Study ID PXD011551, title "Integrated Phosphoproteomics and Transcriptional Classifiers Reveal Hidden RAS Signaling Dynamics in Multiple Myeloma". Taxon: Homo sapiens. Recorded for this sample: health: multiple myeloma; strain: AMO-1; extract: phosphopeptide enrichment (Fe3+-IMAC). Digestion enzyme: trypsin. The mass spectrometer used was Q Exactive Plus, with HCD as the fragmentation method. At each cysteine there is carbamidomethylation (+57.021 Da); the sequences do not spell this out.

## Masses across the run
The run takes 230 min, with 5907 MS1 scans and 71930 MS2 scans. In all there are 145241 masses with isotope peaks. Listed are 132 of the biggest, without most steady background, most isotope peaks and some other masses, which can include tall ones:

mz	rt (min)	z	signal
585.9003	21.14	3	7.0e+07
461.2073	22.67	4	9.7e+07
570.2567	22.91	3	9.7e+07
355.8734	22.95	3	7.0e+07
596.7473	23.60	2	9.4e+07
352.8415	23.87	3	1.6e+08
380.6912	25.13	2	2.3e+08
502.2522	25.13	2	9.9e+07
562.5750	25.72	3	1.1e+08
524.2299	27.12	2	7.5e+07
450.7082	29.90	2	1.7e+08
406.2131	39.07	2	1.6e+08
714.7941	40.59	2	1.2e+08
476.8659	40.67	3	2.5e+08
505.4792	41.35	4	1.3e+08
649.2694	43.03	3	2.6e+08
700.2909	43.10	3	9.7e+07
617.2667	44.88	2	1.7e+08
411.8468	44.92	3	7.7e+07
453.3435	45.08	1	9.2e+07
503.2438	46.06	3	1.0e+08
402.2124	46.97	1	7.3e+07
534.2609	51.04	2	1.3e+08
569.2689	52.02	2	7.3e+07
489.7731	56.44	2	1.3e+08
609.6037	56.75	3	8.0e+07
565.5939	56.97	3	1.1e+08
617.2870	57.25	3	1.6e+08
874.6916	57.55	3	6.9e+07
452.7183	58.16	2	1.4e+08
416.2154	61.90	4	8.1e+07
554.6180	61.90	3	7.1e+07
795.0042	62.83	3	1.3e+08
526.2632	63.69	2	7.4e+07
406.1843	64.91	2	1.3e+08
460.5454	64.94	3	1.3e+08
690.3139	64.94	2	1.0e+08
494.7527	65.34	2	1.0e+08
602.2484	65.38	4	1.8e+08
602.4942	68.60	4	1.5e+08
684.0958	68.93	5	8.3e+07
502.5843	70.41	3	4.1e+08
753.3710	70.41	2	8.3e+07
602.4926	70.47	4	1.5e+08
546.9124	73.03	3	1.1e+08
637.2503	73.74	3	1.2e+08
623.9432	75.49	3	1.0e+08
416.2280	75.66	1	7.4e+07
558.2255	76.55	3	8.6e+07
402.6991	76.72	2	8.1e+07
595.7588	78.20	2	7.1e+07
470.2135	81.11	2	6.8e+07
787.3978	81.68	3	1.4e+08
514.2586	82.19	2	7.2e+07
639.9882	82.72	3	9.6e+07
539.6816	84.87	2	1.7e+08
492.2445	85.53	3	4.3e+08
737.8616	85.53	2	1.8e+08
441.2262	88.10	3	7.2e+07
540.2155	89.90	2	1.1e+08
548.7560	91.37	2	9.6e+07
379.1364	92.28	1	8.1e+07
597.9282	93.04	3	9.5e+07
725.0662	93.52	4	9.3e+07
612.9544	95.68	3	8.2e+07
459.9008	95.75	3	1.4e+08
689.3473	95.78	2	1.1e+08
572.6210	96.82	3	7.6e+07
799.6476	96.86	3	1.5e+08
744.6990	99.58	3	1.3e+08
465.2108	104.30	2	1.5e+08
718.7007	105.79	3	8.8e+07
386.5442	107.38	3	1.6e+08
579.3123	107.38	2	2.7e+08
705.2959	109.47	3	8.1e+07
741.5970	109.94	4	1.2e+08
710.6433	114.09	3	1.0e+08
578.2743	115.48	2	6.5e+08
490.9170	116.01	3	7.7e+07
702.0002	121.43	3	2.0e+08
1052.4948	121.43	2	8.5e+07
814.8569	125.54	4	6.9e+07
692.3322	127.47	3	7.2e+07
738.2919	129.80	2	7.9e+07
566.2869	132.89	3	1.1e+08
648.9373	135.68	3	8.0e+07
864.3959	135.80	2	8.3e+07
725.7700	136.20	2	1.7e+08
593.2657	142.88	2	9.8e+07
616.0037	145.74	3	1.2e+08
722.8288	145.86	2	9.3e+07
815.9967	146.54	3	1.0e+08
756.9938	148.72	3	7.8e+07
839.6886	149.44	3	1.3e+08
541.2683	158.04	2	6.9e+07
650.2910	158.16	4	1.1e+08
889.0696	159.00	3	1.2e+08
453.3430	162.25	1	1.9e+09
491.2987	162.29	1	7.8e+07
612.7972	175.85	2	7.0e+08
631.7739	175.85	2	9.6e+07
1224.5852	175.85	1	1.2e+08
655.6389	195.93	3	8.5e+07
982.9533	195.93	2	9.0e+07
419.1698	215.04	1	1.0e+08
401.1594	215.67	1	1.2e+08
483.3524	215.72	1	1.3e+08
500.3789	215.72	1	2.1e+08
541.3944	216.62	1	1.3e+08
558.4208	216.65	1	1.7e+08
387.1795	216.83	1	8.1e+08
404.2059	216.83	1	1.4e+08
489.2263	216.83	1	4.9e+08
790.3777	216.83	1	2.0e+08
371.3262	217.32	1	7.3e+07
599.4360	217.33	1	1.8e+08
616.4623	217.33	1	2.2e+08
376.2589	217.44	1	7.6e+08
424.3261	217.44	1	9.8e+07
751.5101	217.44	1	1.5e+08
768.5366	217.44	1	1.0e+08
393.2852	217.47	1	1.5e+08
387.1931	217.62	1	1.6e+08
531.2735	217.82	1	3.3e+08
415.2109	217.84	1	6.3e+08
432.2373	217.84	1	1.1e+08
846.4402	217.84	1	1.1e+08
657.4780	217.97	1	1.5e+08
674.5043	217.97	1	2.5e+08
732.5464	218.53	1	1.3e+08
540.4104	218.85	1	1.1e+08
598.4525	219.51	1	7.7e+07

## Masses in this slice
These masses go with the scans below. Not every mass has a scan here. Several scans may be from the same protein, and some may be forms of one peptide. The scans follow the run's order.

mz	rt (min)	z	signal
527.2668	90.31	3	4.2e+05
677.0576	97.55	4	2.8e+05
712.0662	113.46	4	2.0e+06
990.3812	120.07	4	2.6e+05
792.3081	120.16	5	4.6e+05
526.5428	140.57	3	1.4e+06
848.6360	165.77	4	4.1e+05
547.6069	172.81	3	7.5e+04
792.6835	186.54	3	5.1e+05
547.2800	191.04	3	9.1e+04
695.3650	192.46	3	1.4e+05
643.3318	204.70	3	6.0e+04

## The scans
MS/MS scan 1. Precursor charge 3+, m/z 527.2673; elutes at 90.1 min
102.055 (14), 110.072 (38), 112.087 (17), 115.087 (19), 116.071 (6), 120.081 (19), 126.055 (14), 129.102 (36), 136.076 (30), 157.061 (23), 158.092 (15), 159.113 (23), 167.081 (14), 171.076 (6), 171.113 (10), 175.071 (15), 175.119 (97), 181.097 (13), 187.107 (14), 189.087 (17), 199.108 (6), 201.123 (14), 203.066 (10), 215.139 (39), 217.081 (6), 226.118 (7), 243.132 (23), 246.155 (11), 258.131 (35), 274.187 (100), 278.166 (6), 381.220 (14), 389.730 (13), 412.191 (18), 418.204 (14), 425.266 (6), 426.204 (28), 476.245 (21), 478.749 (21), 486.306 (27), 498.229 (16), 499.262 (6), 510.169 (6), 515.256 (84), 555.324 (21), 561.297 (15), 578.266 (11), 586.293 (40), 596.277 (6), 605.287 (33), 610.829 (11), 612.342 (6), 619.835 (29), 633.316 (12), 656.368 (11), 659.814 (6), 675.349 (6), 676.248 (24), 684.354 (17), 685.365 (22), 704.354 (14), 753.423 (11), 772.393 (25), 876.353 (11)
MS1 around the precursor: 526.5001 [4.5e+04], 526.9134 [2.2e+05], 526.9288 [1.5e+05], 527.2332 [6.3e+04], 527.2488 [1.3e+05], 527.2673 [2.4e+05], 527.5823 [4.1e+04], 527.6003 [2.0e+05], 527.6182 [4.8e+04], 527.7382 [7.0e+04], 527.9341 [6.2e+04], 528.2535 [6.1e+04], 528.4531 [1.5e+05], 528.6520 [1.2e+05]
Interpretation: KKNLS(+79.97)PGAVESDVR
Probability correct: 0.90
Protein: Coatomer subunit alpha (COPA, P53621)
Fragment annotation:
102.055 14 imm(E)
110.072 38 ?
112.087 17 imm(R-NH3)
115.087 19 ?
116.071 6 ?
120.081 19 ?
126.055 14 ?
129.102 36 b2^2+
136.076 30 ?
157.061 23 ?
158.092 15 y1-NH3
159.113 23 ?
167.081 14 ?
171.076 6 ?
171.113 10 ?
175.071 15 ?
175.119 97 y1
181.097 13 ?
187.107 14 ?
189.087 17 ?
199.108 6 ?
201.123 14 ?
203.066 10 ?
215.139 39 ?
217.081 6 ?
226.118 7 internal PGA
243.132 23 ?
246.155 11 ?
258.131 35 ?
274.187 100 y2
278.166 6 ?
381.220 14 ?
389.730 13 b8-H3PO4^2+
412.191 18 ?
418.204 14 ?
425.266 6 ?
426.204 28 ?
476.245 21 y4
478.749 21 ?
486.306 27 ?
498.229 16 ?
499.262 6 ?
510.169 6 ?
515.256 84 ?
555.324 21 ?
561.297 15 ?
578.266 11 ?
586.293 40 ?
596.277 6 y11-H2O^2+
605.287 33 y5
610.829 11 ?
612.342 6 ?
619.835 29 ?
633.316 12 b5-H2O
656.368 11 ?
659.814 6 ?
675.349 6 ?
676.248 24 ?
684.354 17 ?
685.365 22 ?
704.354 14 y6
753.423 11 ?
772.393 25 ?
876.353 11 ?

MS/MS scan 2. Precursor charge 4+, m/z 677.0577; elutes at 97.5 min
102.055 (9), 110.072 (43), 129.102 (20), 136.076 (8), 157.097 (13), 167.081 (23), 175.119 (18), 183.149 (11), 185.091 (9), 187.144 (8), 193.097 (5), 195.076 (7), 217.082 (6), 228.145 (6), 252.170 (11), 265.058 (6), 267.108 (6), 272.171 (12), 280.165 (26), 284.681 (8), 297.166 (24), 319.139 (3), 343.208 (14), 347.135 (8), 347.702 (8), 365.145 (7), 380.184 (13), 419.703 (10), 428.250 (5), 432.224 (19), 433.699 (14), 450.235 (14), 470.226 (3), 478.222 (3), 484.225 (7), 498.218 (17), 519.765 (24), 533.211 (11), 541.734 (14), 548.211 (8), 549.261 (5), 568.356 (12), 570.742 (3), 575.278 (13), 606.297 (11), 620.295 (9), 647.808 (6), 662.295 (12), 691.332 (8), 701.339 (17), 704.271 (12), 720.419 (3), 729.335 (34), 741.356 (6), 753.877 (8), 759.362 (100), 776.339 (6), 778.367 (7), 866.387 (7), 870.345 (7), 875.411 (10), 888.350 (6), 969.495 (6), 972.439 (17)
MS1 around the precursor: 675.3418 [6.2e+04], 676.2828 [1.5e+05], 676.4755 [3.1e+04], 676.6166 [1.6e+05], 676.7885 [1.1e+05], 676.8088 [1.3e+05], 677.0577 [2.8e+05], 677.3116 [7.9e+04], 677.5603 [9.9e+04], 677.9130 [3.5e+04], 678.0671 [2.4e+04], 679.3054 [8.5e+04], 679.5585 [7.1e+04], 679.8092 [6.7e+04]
Interpretation: DRTCPVHESPSGIDTSETS(+79.97)PKAPR selected as M+1
Probability correct: 0.60
Competing matches: DRTCPVHESPSGIDTS(+79.97)ETSPKAPR selected as M+1, 0.10; DRTCPVHESPSGIDTSET(+79.97)SPKAPR selected as M+1, 0.10; DRTCPVHESPSGIDT(+79.97)SETSPKAPR selected as M+1, 0.05
Protein: GON-4-like protein (GON4L, Q3T8J9)
Fragment annotation for the first candidate:
102.055 9 imm(E)
110.072 43 imm(H)
129.102 20 ?
136.076 8 ?
157.097 13 ?
167.081 23 ?
175.119 18 y1
183.149 11 ?
185.091 9 ?
187.144 8 ?
193.097 5 ?
195.076 7 ?
217.082 6 ?
228.145 6 ?
252.170 11 ?
265.058 6 ?
267.108 6 b4^2+
272.171 12 y2
280.165 26 ?
284.681 8 y5^2+
297.166 24 ?
319.139 3 ?
343.208 14 y3
347.135 8 ?
347.702 8 ?
365.145 7 ?
380.184 13 ?
419.703 10 ?
428.250 5 ?
432.224 19 ?
433.699 14 b7^2+
450.235 14 ?
470.226 3 internal PSGID
478.222 3 ?
484.225 7 ?
498.218 17 b8^2+
519.765 24 ?
533.211 11 b4
541.734 14 b9^2+
548.211 8 ?
549.261 5 ?
568.356 12 y5
570.742 3 ?
575.278 13 ?
606.297 11 ?
620.295 9 ?
647.808 6 ?
662.295 12 b12^2+
691.332 8 y12^2+
701.339 17 a6
704.271 12 ?
720.419 3 ?
729.335 34 b6
741.356 6 ?
753.877 8 ?
759.362 100 ?
776.339 6 b14^2+
778.367 7 ?
866.387 7 b7
870.345 7 ?
875.411 10 ?
888.350 6 ?
969.495 6 ?
972.439 17 ?

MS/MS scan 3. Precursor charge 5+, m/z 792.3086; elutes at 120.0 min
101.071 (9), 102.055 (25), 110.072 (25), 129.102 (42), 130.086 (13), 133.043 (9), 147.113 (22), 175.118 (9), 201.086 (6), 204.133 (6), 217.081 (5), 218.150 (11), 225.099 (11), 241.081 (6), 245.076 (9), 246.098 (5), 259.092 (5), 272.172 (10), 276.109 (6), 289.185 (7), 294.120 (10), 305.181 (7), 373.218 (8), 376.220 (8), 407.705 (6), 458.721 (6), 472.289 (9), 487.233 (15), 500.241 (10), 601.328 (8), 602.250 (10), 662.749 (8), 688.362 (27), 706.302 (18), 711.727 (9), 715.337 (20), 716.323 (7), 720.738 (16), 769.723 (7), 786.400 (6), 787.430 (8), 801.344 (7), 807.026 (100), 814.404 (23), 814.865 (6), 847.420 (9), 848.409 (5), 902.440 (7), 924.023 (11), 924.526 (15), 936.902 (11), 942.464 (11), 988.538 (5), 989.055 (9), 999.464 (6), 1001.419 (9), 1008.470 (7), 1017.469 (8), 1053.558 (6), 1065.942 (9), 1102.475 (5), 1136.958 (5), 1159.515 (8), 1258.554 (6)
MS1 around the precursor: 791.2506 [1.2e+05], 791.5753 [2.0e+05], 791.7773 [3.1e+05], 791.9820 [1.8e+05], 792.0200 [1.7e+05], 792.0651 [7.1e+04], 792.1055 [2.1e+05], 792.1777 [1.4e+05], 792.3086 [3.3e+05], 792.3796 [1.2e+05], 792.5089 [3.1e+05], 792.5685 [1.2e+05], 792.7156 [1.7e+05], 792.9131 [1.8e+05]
Interpretation: HSS(+79.97)PHQS(+79.97)EDEEDPRNGPLEEDGERYDEDEEAAK selected as M+1
Probability correct: 0.70
Competing matches: HSS(+79.97)PHQS(+79.97)EDEEDPRN(+0.98)GPLEEDGERYDEDEEAAK, 0.15; other, 0.15
Protein: Glycogen [starch] synthase, muscle (GYS1, P13807)
Fragment annotation for the first candidate:
101.071 9 imm(Q)
102.055 25 imm(E)
110.072 25 imm(H)
129.102 42 y1-H2O
130.086 13 y1-NH3
133.043 9 ?
147.113 22 y1
175.118 9 ?
201.086 6 ?
204.133 6 ?
217.081 5 ?
218.150 11 y2
225.099 11 b2
241.081 6 ?
245.076 9 b4^2+
246.098 5 ?
259.092 5 ?
272.172 10 ?
276.109 6 ?
289.185 7 y3
294.120 10 b3-H3PO4
305.181 7 ?
373.218 8 ?
376.220 8 ?
407.705 6 ?
458.721 6 ?
472.289 9 ?
487.233 15 ?
500.241 10 ?
601.328 8 ?
602.250 10 ?
662.749 8 ?
688.362 27 ?
706.302 18 y12^2+
711.727 9 ?
715.337 20 ?
716.323 7 ?
720.738 16 b12-H3PO4^2+
769.723 7 b12^2+
786.400 6 ?
787.430 8 ?
801.344 7 ?
807.026 100 y21^3+
814.404 23 ?
814.865 6 ?
847.420 9 ?
848.409 5 ?
902.440 7 ?
924.023 11 ?
924.526 15 ?
936.902 11 ?
942.464 11 ?
988.538 5 ?
989.055 9 ?
999.464 6 ?
1001.419 9 ?
1008.470 7 ?
1017.469 8 ?
1053.558 6 ?
1065.942 9 ?
1102.475 5 ?
1136.958 5 ?
1159.515 8 ?
1258.554 6 y22-H2O^2+

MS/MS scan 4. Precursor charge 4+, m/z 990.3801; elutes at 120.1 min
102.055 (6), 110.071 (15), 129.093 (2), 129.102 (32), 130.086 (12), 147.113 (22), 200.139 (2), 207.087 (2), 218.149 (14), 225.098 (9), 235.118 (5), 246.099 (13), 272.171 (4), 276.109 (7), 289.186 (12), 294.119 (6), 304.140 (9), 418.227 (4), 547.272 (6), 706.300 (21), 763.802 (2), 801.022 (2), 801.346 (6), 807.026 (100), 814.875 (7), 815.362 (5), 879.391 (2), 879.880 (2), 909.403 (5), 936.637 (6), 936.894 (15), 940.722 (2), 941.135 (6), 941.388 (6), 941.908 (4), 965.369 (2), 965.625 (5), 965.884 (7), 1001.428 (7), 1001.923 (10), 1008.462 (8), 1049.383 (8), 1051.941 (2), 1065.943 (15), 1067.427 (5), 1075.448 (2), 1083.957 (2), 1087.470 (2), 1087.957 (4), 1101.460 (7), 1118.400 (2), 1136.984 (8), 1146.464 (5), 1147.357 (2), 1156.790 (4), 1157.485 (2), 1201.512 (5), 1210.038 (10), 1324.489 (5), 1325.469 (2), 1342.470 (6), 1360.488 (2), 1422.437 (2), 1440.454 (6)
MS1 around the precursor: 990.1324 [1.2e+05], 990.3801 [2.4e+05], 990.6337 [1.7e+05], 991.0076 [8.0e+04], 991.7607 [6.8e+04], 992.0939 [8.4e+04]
Interpretation: HSS(+79.97)PHQS(+79.97)EDEEDPRN(+0.98)GPLEEDGERYDEDEEAAK selected as M+1
Probability correct: 0.45
Competing matches: HSS(+79.97)PHQS(+79.97)EDEEDPRNGPLEEDGERYDEDEEAAK selected as M+2, 0.40; other, 0.15
Protein: Glycogen [starch] synthase, muscle (GYS1, P13807)
Fragment annotation for the first candidate:
102.055 6 imm(E)
110.071 15 imm(H)
129.093 2 ?
129.102 32 y1-H2O
130.086 12 y1-NH3
147.113 22 y1
200.139 2 y2-H2O
207.087 2 b2-H2O
218.149 14 y2
225.098 9 b2
235.118 5 ?
246.099 13 ?
272.171 4 ?
276.109 7 ?
289.186 12 y3
294.119 6 b3-H3PO4
304.140 9 ?
418.227 4 y4
547.272 6 y5
706.300 21 y12^2+
763.802 2 ?
801.022 2 ?
801.346 6 ?
807.026 100 ?
814.875 7 ?
815.362 5 ?
879.391 2 ?
879.880 2 ?
909.403 5 ?
936.637 6 ?
936.894 15 ?
940.722 2 ?
941.135 6 ?
941.388 6 ?
941.908 4 ?
965.369 2 ?
965.625 5 precursor-H3PO4^4+
965.884 7 precursor-H3PO4^4+ isotope
1001.428 7 ?
1001.923 10 ?
1008.462 8 ?
1049.383 8 ?
1051.941 2 ?
1065.943 15 ?
1067.427 5 ?
1075.448 2 ?
1083.957 2 y19^2+
1087.470 2 ?
1087.957 4 ?
1101.460 7 ?
1118.400 2 ?
1136.984 8 ?
1146.464 5 ?
1147.357 2 ?
1156.790 4 ?
1157.485 2 ?
1201.512 5 y21-H2O^2+
1210.038 10 ?
1324.489 5 ?
1325.469 2 ?
1342.470 6 ?
1360.488 2 ?
1422.437 2 ?
1440.454 6 b12-H3PO4

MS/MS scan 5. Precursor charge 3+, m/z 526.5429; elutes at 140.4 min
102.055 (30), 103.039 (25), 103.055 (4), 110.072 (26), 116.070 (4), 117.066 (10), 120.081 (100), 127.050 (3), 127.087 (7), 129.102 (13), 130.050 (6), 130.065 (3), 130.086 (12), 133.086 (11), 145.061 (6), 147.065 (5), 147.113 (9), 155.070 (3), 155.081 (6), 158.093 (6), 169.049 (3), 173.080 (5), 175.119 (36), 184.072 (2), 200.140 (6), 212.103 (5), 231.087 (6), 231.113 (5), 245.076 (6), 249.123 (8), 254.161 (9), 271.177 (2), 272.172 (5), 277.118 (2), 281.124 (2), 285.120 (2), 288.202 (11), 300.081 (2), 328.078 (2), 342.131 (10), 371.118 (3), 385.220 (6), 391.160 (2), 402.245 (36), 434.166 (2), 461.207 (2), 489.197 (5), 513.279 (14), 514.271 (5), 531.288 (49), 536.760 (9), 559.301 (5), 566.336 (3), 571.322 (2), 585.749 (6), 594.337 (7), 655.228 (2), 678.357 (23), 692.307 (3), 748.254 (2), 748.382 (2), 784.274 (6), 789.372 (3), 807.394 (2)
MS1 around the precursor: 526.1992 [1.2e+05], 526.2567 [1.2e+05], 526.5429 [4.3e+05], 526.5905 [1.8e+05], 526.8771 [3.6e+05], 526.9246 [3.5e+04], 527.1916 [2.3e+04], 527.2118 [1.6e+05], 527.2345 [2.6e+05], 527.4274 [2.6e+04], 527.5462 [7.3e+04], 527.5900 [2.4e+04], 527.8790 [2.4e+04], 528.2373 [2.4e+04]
Interpretation: GSGTAS(+79.97)DDEFENLR
Probability correct: 0.55
Competing matches: GSGT(+79.97)ASDDEFENLR, 0.30; GS(+79.97)GTASDDEFENLR, 0.15
Protein: E3 ubiquitin-protein ligase HUWE1 (HUWE1, Q7Z6Z7)
Fragment annotation for the first candidate:
102.055 30 imm(E)
103.039 25 ?
103.055 4 ?
110.072 26 ?
116.070 4 ?
117.066 10 a2
120.081 100 imm(F)
127.050 3 b2-H2O
127.087 7 ?
129.102 13 ?
130.050 6 ?
130.065 3 ?
130.086 12 ?
133.086 11 ?
145.061 6 b2
147.065 5 ?
147.113 9 ?
155.070 3 ?
155.081 6 ?
158.093 6 y1-NH3
169.049 3 ?
173.080 5 ?
175.119 36 y1
184.072 2 b3-H2O
200.140 6 ?
212.103 5 ?
231.087 6 ?
231.113 5 ?
245.076 6 internal DE
249.123 8 internal EF-CO
254.161 9 ?
271.177 2 y2-NH3
272.172 5 ?
277.118 2 internal EF
281.124 2 ?
285.120 2 b4-H2O
288.202 11 y2
300.081 2 ?
328.078 2 ?
342.131 10 ?
371.118 3 ?
385.220 6 y3-NH3
391.160 2 internal FEN
402.245 36 y3
434.166 2 ?
461.207 2 ?
489.197 5 ?
513.279 14 y4-H2O
514.271 5 ?
531.288 49 y4
536.760 9 ?
559.301 5 ?
566.336 3 ?
571.322 2 ?
585.749 6 ?
594.337 7 ?
655.228 2 ?
678.357 23 y5
692.307 3 ?
748.254 2 ?
748.382 2 ?
784.274 6 ?
789.372 3 ?
807.394 2 y6

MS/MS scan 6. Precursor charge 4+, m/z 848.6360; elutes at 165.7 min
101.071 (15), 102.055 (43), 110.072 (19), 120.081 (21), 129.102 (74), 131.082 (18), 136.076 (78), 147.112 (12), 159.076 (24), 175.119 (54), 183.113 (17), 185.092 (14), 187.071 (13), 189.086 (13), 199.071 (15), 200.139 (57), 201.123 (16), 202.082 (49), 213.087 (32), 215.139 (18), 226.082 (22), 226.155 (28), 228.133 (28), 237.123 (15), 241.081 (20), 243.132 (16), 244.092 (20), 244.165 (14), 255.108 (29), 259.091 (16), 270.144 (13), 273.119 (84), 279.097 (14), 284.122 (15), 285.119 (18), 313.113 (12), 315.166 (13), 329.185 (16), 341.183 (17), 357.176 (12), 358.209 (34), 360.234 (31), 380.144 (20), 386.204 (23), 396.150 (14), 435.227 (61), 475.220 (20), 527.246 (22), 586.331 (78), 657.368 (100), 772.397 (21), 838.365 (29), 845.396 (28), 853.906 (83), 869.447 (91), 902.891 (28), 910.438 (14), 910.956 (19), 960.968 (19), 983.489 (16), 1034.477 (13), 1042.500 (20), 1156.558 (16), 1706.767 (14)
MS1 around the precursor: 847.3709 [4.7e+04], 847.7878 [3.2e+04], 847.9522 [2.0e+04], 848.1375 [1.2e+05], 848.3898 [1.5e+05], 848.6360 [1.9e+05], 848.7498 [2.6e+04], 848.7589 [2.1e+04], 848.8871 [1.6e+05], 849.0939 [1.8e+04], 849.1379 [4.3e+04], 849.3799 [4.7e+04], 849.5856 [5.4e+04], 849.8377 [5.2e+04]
Interpretation: ASNLENSTYDLYTIPKDADS(+79.97)QNPDAPEGKR selected as M+2
Probability correct: 0.90
Competing matches: ASNLEN(+0.98)STYDLYTIPKDADS(+79.97)QNPDAPEGKR selected as M+1, 0.10
Protein: Coatomer subunit alpha (COPA, P53621)
Fragment annotation for the first candidate:
101.071 15 imm(Q)
102.055 43 imm(E)
110.072 19 ?
120.081 21 ?
129.102 74 ?
131.082 18 a2
136.076 78 imm(Y)
147.112 12 ?
159.076 24 b2
175.119 54 y1
183.113 17 ?
185.092 14 internal PD-CO
187.071 13 internal DA
189.086 13 internal ST
199.071 15 ?
200.139 57 internal NL-CO
201.123 16 ?
202.082 49 internal SN
213.087 32 internal PD
215.139 18 internal TI
226.082 22 internal EN-H2O
226.155 28 internal PK
228.133 28 internal NL
237.123 15 ?
241.081 20 ?
243.132 16 internal LE
244.092 20 internal EN
244.165 14 ?
255.108 29 b3-H2O
259.091 16 ?
270.144 13 ?
273.119 84 b3
279.097 14 internal YD
284.122 15 internal PDA
285.119 18 ?
313.113 12 ?
315.166 13 internal SNL
329.185 16 y6^2+
341.183 17 internal PKD
357.176 12 internal NLE
358.209 34 a4
360.234 31 y3
380.144 20 internal TYD
386.204 23 b4
396.150 14 ?
435.227 61 y8^2+
475.220 20 ?
527.246 22 internal PKDAD
586.331 78 y5
657.368 100 y6
772.397 21 y7
838.365 29 ?
845.396 28 ?
853.906 83 y16-H3PO4^2+
869.447 91 y8
902.891 28 y16^2+
910.438 14 y17-H3PO4^2+
910.956 19 ?
960.968 19 y18-H3PO4^2+
983.489 16 y9
1034.477 13 ?
1042.500 20 y19-H3PO4^2+
1156.558 16 y21-H3PO4^2+
1706.767 14 ?

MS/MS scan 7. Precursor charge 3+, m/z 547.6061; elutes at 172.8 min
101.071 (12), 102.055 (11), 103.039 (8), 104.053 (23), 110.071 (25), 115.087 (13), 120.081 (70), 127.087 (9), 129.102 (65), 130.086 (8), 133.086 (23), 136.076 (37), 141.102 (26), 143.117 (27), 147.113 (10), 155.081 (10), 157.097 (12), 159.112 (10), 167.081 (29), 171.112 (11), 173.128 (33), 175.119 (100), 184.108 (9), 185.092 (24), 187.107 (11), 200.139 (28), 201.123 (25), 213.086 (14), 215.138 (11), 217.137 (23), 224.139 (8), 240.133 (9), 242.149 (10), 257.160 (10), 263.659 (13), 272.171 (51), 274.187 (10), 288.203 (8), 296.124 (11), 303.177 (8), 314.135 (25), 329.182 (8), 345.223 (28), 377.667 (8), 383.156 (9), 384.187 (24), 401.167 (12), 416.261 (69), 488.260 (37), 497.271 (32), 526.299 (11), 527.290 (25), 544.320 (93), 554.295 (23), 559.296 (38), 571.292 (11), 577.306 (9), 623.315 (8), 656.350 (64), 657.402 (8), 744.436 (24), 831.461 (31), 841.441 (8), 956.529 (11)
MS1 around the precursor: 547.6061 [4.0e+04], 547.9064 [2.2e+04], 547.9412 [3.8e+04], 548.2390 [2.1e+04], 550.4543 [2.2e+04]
Interpretation: LGS(+79.97)SGLGSASSIQAAVR
Probability correct: 0.50
Competing matches: LGSS(+79.97)GLGSASSIQAAVR, 0.40; LGSSGLGS(+79.97)ASSIQAAVR, 0.10
Protein: E3 ubiquitin-protein ligase HUWE1 (HUWE1, Q7Z6Z7)
Fragment annotation for the first candidate:
101.071 12 imm(Q)
102.055 11 ?
103.039 8 ?
104.053 23 ?
110.071 25 ?
115.087 13 ?
120.081 70 ?
127.087 9 ?
129.102 65 ?
130.086 8 ?
133.086 23 ?
136.076 37 ?
141.102 26 ?
143.117 27 a2
147.113 10 ?
155.081 10 ?
157.097 12 ?
159.112 10 ?
167.081 29 ?
171.112 11 b2
173.128 33 ?
175.119 100 y1
184.108 9 ?
185.092 24 ?
187.107 11 ?
200.139 28 ?
201.123 25 ?
213.086 14 ?
215.138 11 ?
217.137 23 ?
224.139 8 ?
240.133 9 b3-H3PO4
242.149 10 internal AAV
257.160 10 y2-NH3
263.659 13 ?
272.171 51 ?
274.187 10 y2
288.203 8 ?
296.124 11 ?
303.177 8 ?
314.135 25 ?
329.182 8 internal SIQ
345.223 28 y3
377.667 8 ?
383.156 9 ?
384.187 24 b5-H3PO4
401.167 12 ?
416.261 69 y4
488.260 37 ?
497.271 32 b6-H3PO4
526.299 11 ?
527.290 25 y5-NH3
544.320 93 y5
554.295 23 b7-H3PO4
559.296 38 ?
571.292 11 ?
577.306 9 ?
623.315 8 ?
656.350 64 ?
657.402 8 y6
744.436 24 y7
831.461 31 y8
841.441 8 ?
956.529 11 ?

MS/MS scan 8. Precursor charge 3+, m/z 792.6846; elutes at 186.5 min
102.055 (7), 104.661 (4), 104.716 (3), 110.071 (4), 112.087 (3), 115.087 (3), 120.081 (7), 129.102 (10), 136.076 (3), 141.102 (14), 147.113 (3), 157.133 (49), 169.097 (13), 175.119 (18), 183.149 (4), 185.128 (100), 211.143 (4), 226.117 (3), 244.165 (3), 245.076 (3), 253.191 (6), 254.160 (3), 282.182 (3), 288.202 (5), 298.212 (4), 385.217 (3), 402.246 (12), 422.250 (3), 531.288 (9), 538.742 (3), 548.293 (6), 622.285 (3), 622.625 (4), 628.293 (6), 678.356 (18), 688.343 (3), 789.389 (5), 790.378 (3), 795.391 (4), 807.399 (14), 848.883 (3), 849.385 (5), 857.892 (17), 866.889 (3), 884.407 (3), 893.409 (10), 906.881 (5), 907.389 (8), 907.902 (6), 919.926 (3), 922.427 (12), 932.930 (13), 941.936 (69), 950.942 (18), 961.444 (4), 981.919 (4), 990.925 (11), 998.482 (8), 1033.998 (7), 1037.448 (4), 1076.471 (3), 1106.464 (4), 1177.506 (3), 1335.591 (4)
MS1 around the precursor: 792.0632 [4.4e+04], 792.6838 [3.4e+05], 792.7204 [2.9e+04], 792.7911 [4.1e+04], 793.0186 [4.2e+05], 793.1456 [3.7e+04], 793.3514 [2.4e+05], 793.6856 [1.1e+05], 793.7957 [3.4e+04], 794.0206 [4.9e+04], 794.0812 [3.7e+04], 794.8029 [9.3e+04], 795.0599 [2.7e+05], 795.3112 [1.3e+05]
Interpretation: IALPAPRGS(+79.97)GTAS(+79.97)DDEFENLR
Probability correct: 0.75
Competing matches: IALPAPRGSGT(+79.97)AS(+79.97)DDEFENLR, 0.15
Protein: E3 ubiquitin-protein ligase HUWE1 (HUWE1, Q7Z6Z7)
Fragment annotation for the first candidate:
102.055 7 imm(E)
104.661 4 ?
104.716 3 ?
110.071 4 ?
112.087 3 imm(R-NH3)
115.087 3 ?
120.081 7 imm(F)
129.102 10 ?
136.076 3 ?
141.102 14 internal PA-CO
147.113 3 ?
157.133 49 a2
169.097 13 internal PA
175.119 18 y1
183.149 4 internal LP-CO
185.128 100 b2
211.143 4 internal LP
226.117 3 ?
244.165 3 ?
245.076 3 internal DE
253.191 6 ?
254.160 3 internal PR
282.182 3 internal ALP
288.202 5 y2
298.212 4 b3
385.217 3 y3-NH3
402.246 12 y3
422.250 3 internal PAPR
531.288 9 y4
538.742 3 ?
548.293 6 ?
622.285 3 ?
622.625 4 ?
628.293 6 ?
678.356 18 y5
688.343 3 ?
789.389 5 y6-H2O
790.378 3 y6-NH3
795.391 4 ?
807.399 14 y6
848.883 3 ?
849.385 5 ?
857.892 17 ?
866.889 3 ?
884.407 3 ?
893.409 10 ?
906.881 5 y16-H3PO4^2+
907.389 8 y16-H3PO4^2+ isotope
907.902 6 ?
919.926 3 ?
922.427 12 y7
932.930 13 ?
941.936 69 ?
950.942 18 ?
961.444 4 ?
981.919 4 ?
990.925 11 y18-H3PO4^2+
998.482 8 ?
1033.998 7 ?
1037.448 4 y8
1076.471 3 ?
1106.464 4 y9-H3PO4
1177.506 3 y10-H3PO4
1335.591 4 y12-H3PO4

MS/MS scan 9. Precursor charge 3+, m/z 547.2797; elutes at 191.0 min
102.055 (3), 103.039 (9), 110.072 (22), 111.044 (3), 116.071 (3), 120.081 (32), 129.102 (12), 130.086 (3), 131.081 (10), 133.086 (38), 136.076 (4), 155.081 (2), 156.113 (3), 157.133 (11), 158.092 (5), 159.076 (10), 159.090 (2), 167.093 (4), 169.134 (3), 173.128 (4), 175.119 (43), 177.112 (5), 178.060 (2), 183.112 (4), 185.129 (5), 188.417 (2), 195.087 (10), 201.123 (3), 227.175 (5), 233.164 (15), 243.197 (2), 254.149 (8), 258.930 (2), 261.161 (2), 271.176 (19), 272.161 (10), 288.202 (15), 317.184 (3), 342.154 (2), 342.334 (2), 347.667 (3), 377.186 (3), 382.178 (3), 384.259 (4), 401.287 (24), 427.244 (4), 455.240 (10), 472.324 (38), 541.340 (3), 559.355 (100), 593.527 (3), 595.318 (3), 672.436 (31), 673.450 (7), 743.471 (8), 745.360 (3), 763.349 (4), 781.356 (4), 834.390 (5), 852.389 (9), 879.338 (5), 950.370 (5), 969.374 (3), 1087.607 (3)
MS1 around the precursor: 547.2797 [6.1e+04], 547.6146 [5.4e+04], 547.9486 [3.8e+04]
Interpretation: LFGHSS(+79.97)TSALSAILR
Probability correct: 0.45
Competing matches: LFGHS(+79.97)STSALSAILR, 0.25; LFGHSST(+79.97)SALSAILR, 0.20; LFGHSSTS(+79.97)ALSAILR, 0.05
Protein: E3 ubiquitin-protein ligase HUWE1 (HUWE1, Q7Z6Z7)
Fragment annotation for the first candidate:
102.055 3 ?
103.039 9 ?
110.072 22 imm(H)
111.044 3 ?
116.071 3 ?
120.081 32 imm(F)
129.102 12 ?
130.086 3 ?
131.081 10 internal SA-CO
133.086 38 ?
136.076 4 ?
155.081 2 ?
156.113 3 ?
157.133 11 internal AL-CO
158.092 5 y1-NH3
159.076 10 internal SA
159.090 2 ?
167.093 4 internal GH-CO
169.134 3 ?
173.128 4 internal LS-CO
175.119 43 y1
177.112 5 ?
178.060 2 ?
183.112 4 internal LS-H2O
185.129 5 internal AL
188.417 2 ?
195.087 10 internal GH
201.123 3 internal LS
227.175 5 internal IL
233.164 15 a2
243.197 2 ?
254.149 8 internal SAL-H2O
258.930 2 ?
261.161 2 b2
271.176 19 y2-NH3
272.161 10 internal SAL
288.202 15 y2
317.184 3 ?
342.154 2 internal FGH
342.334 2 ?
347.667 3 ?
377.186 3 ?
382.178 3 ?
384.259 4 y3-NH3
401.287 24 y3
427.244 4 a4
455.240 10 b4
472.324 38 y4
541.340 3 y5-H2O
559.355 100 y5
593.527 3 ?
595.318 3 ?
672.436 31 y6
673.450 7 ?
743.471 8 y7
745.360 3 ?
763.349 4 ?
781.356 4 ?
834.390 5 ?
852.389 9 ?
879.338 5 b8-H2O
950.370 5 b9-H2O
969.374 3 ?
1087.607 3 y11-H3PO4

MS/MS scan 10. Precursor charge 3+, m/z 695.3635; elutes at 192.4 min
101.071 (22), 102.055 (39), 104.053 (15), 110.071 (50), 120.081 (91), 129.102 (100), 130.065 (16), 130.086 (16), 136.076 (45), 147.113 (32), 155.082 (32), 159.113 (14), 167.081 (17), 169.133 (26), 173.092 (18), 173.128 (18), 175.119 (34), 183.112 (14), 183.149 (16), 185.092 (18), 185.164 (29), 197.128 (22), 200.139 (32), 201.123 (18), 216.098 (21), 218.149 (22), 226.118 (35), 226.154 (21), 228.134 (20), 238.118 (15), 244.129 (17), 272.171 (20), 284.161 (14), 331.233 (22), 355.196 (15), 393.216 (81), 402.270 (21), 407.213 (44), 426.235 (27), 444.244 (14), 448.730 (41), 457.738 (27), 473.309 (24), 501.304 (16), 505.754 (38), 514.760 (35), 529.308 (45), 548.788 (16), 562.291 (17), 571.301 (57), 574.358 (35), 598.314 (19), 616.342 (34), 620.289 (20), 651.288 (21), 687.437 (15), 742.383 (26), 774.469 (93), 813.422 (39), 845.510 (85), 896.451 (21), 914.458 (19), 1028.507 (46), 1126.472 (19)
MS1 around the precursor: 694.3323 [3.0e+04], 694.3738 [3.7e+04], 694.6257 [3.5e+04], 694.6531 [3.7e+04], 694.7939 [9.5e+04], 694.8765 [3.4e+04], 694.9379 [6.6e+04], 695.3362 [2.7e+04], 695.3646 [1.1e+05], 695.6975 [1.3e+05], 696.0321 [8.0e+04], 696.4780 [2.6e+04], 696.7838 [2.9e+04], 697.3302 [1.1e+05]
Interpretation: RSATLSGS(+79.97)ATNLASLTAALAK
Probability correct: 0.90
Competing matches: RSATLS(+79.97)GSATNLASLTAALAK, 0.05
Protein: Kinesin-like protein KIF13B (KIF13B, Q9NQT8)
Fragment annotation for the first candidate:
101.071 22 ?
102.055 39 ?
104.053 15 ?
110.071 50 ?
120.081 91 ?
129.102 100 y1-H2O
130.065 16 ?
130.086 16 y1-NH3
136.076 45 ?
147.113 32 y1
155.082 32 internal AT-H2O
159.113 14 ?
167.081 17 ?
169.133 26 ?
173.092 18 internal AT
173.128 18 ?
175.119 34 ?
183.112 14 ?
183.149 16 ?
185.092 18 ?
185.164 29 ?
197.128 22 ?
200.139 32 y2-H2O
201.123 18 y2-NH3
216.098 21 internal TN
218.149 22 y2
226.118 35 internal TAA-H2O
226.154 21 ?
228.134 20 internal NL
238.118 15 ?
244.129 17 internal TAA
272.171 20 ?
284.161 14 ?
331.233 22 y3
355.196 15 ?
393.216 81 ?
402.270 21 y4
407.213 44 b9-H3PO4^2+
426.235 27 ?
444.244 14 ?
448.730 41 ?
457.738 27 b10-H3PO4^2+
473.309 24 y5
501.304 16 ?
505.754 38 ?
514.760 35 b11-H3PO4^2+
529.308 45 b5
548.788 16 ?
562.291 17 ?
571.301 57 b12-H3PO4^2+
574.358 35 y6
598.314 19 ?
616.342 34 b6
620.289 20 b12^2+
651.288 21 ?
687.437 15 y7
742.383 26 b8-H3PO4
774.469 93 y8
813.422 39 b9-H3PO4
845.510 85 y9
896.451 21 ?
914.458 19 b10-H3PO4
1028.507 46 b11-H3PO4
1126.472 19 b11

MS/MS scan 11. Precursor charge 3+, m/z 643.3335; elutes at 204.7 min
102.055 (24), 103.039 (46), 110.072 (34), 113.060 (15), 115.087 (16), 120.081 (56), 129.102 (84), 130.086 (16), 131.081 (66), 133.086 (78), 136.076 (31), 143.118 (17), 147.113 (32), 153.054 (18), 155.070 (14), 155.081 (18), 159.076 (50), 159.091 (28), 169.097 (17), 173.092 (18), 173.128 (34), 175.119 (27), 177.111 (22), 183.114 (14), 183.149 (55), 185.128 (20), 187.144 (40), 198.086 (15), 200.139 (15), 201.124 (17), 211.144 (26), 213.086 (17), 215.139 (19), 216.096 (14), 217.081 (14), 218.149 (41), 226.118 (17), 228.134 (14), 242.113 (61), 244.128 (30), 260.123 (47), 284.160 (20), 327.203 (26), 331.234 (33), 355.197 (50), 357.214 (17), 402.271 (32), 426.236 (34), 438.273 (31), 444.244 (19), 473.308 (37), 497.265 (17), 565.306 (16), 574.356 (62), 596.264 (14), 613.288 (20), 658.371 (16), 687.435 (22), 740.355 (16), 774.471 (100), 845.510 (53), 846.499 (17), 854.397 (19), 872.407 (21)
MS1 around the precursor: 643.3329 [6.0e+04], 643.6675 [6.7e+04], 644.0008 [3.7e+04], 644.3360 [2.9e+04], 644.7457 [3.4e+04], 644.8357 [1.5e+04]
Interpretation: SATLSGS(+79.97)ATNLASLTAALAK
Probability correct: 0.40
Competing matches: SATLSGSAT(+79.97)NLASLTAALAK, 0.30; SATLS(+79.97)GSATNLASLTAALAK, 0.15; other, 0.15
Protein: Kinesin-like protein KIF13B (KIF13B, Q9NQT8)
Fragment annotation for the first candidate:
102.055 24 ?
103.039 46 ?
110.072 34 ?
113.060 15 ?
115.087 16 ?
120.081 56 ?
129.102 84 y1-H2O
130.086 16 y1-NH3
131.081 66 a2
133.086 78 ?
136.076 31 ?
143.118 17 ?
147.113 32 y1
153.054 18 ?
155.070 14 ?
155.081 18 ?
159.076 50 b2
159.091 28 ?
169.097 17 ?
173.092 18 ?
173.128 34 ?
175.119 27 ?
177.111 22 ?
183.114 14 ?
183.149 55 ?
185.128 20 ?
187.144 40 ?
198.086 15 ?
200.139 15 y2-H2O
201.124 17 y2-NH3
211.144 26 ?
213.086 17 ?
215.139 19 ?
216.096 14 ?
217.081 14 ?
218.149 41 y2
226.118 17 internal TAA-H2O
228.134 14 ?
242.113 61 b3-H2O
244.128 30 internal TAA
260.123 47 b3
284.160 20 ?
327.203 26 internal AALA
331.234 33 y3
355.197 50 b4-H2O
357.214 17 internal LTAA
402.271 32 y4
426.236 34 ?
438.273 31 ?
444.244 19 ?
473.308 37 y5
497.265 17 ?
565.306 16 ?
574.356 62 y6
596.264 14 ?
613.288 20 ?
658.371 16 ?
687.435 22 y7
740.355 16 ?
774.471 100 y8
845.510 53 y9
846.499 17 ?
854.397 19 ?
872.407 21 b10-H3PO4

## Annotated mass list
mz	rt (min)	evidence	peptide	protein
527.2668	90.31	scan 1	KKNLS(+79.97)PGAVESDVR	COPA
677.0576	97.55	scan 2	DRTCPVHESPSGIDTSETS(+79.97)PKAPR selected as M+1 (site uncertain)	GON4L
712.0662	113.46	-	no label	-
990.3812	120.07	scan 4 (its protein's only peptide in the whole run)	HSS(+79.97)PHQS(+79.97)EDEEDPRN(+0.98)GPLEEDGERYDEDEEAAK selected as M+1 (uncertain)	GYS1 (rests on one peptide)
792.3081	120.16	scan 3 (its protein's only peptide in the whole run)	HSS(+79.97)PHQS(+79.97)EDEEDPRNGPLEEDGERYDEDEEAAK selected as M+1 (uncertain)	GYS1 (rests on one peptide)
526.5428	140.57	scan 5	GSGTAS(+79.97)DDEFENLR (site uncertain)	HUWE1
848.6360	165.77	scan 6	ASNLENSTYDLYTIPKDADS(+79.97)QNPDAPEGKR selected as M+2	COPA
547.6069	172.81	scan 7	LGS(+79.97)SGLGSASSIQAAVR (site uncertain)	HUWE1
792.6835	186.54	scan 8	IALPAPRGS(+79.97)GTAS(+79.97)DDEFENLR (site uncertain)	HUWE1
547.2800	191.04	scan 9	LFGHSS(+79.97)TSALSAILR (site uncertain)	HUWE1
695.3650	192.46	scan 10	RSATLSGS(+79.97)ATNLASLTAALAK (site uncertain)	KIF13B
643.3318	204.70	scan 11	SATLSGS(+79.97)ATNLASLTAALAK (site uncertain)	KIF13B

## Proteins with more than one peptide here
- Scans 1 and 6: 2 peptides of Coatomer subunit alpha (COPA, P53621). These scans cover residues 169-182 and 383-412 of its 1224 residues.
- Scans 5, 7, 8 and 9: 4 peptides of E3 ubiquitin-protein ligase HUWE1 (HUWE1, Q7Z6Z7). These scans cover residues 1895-1915, 3112-3126 and 3750-3766 of its 4374 residues.
- Scans 10 and 11: 2 peptides of Kinesin-like protein KIF13B (KIF13B, Q9NQT8). These scans cover residues 1790-1810 of its 1826 residues.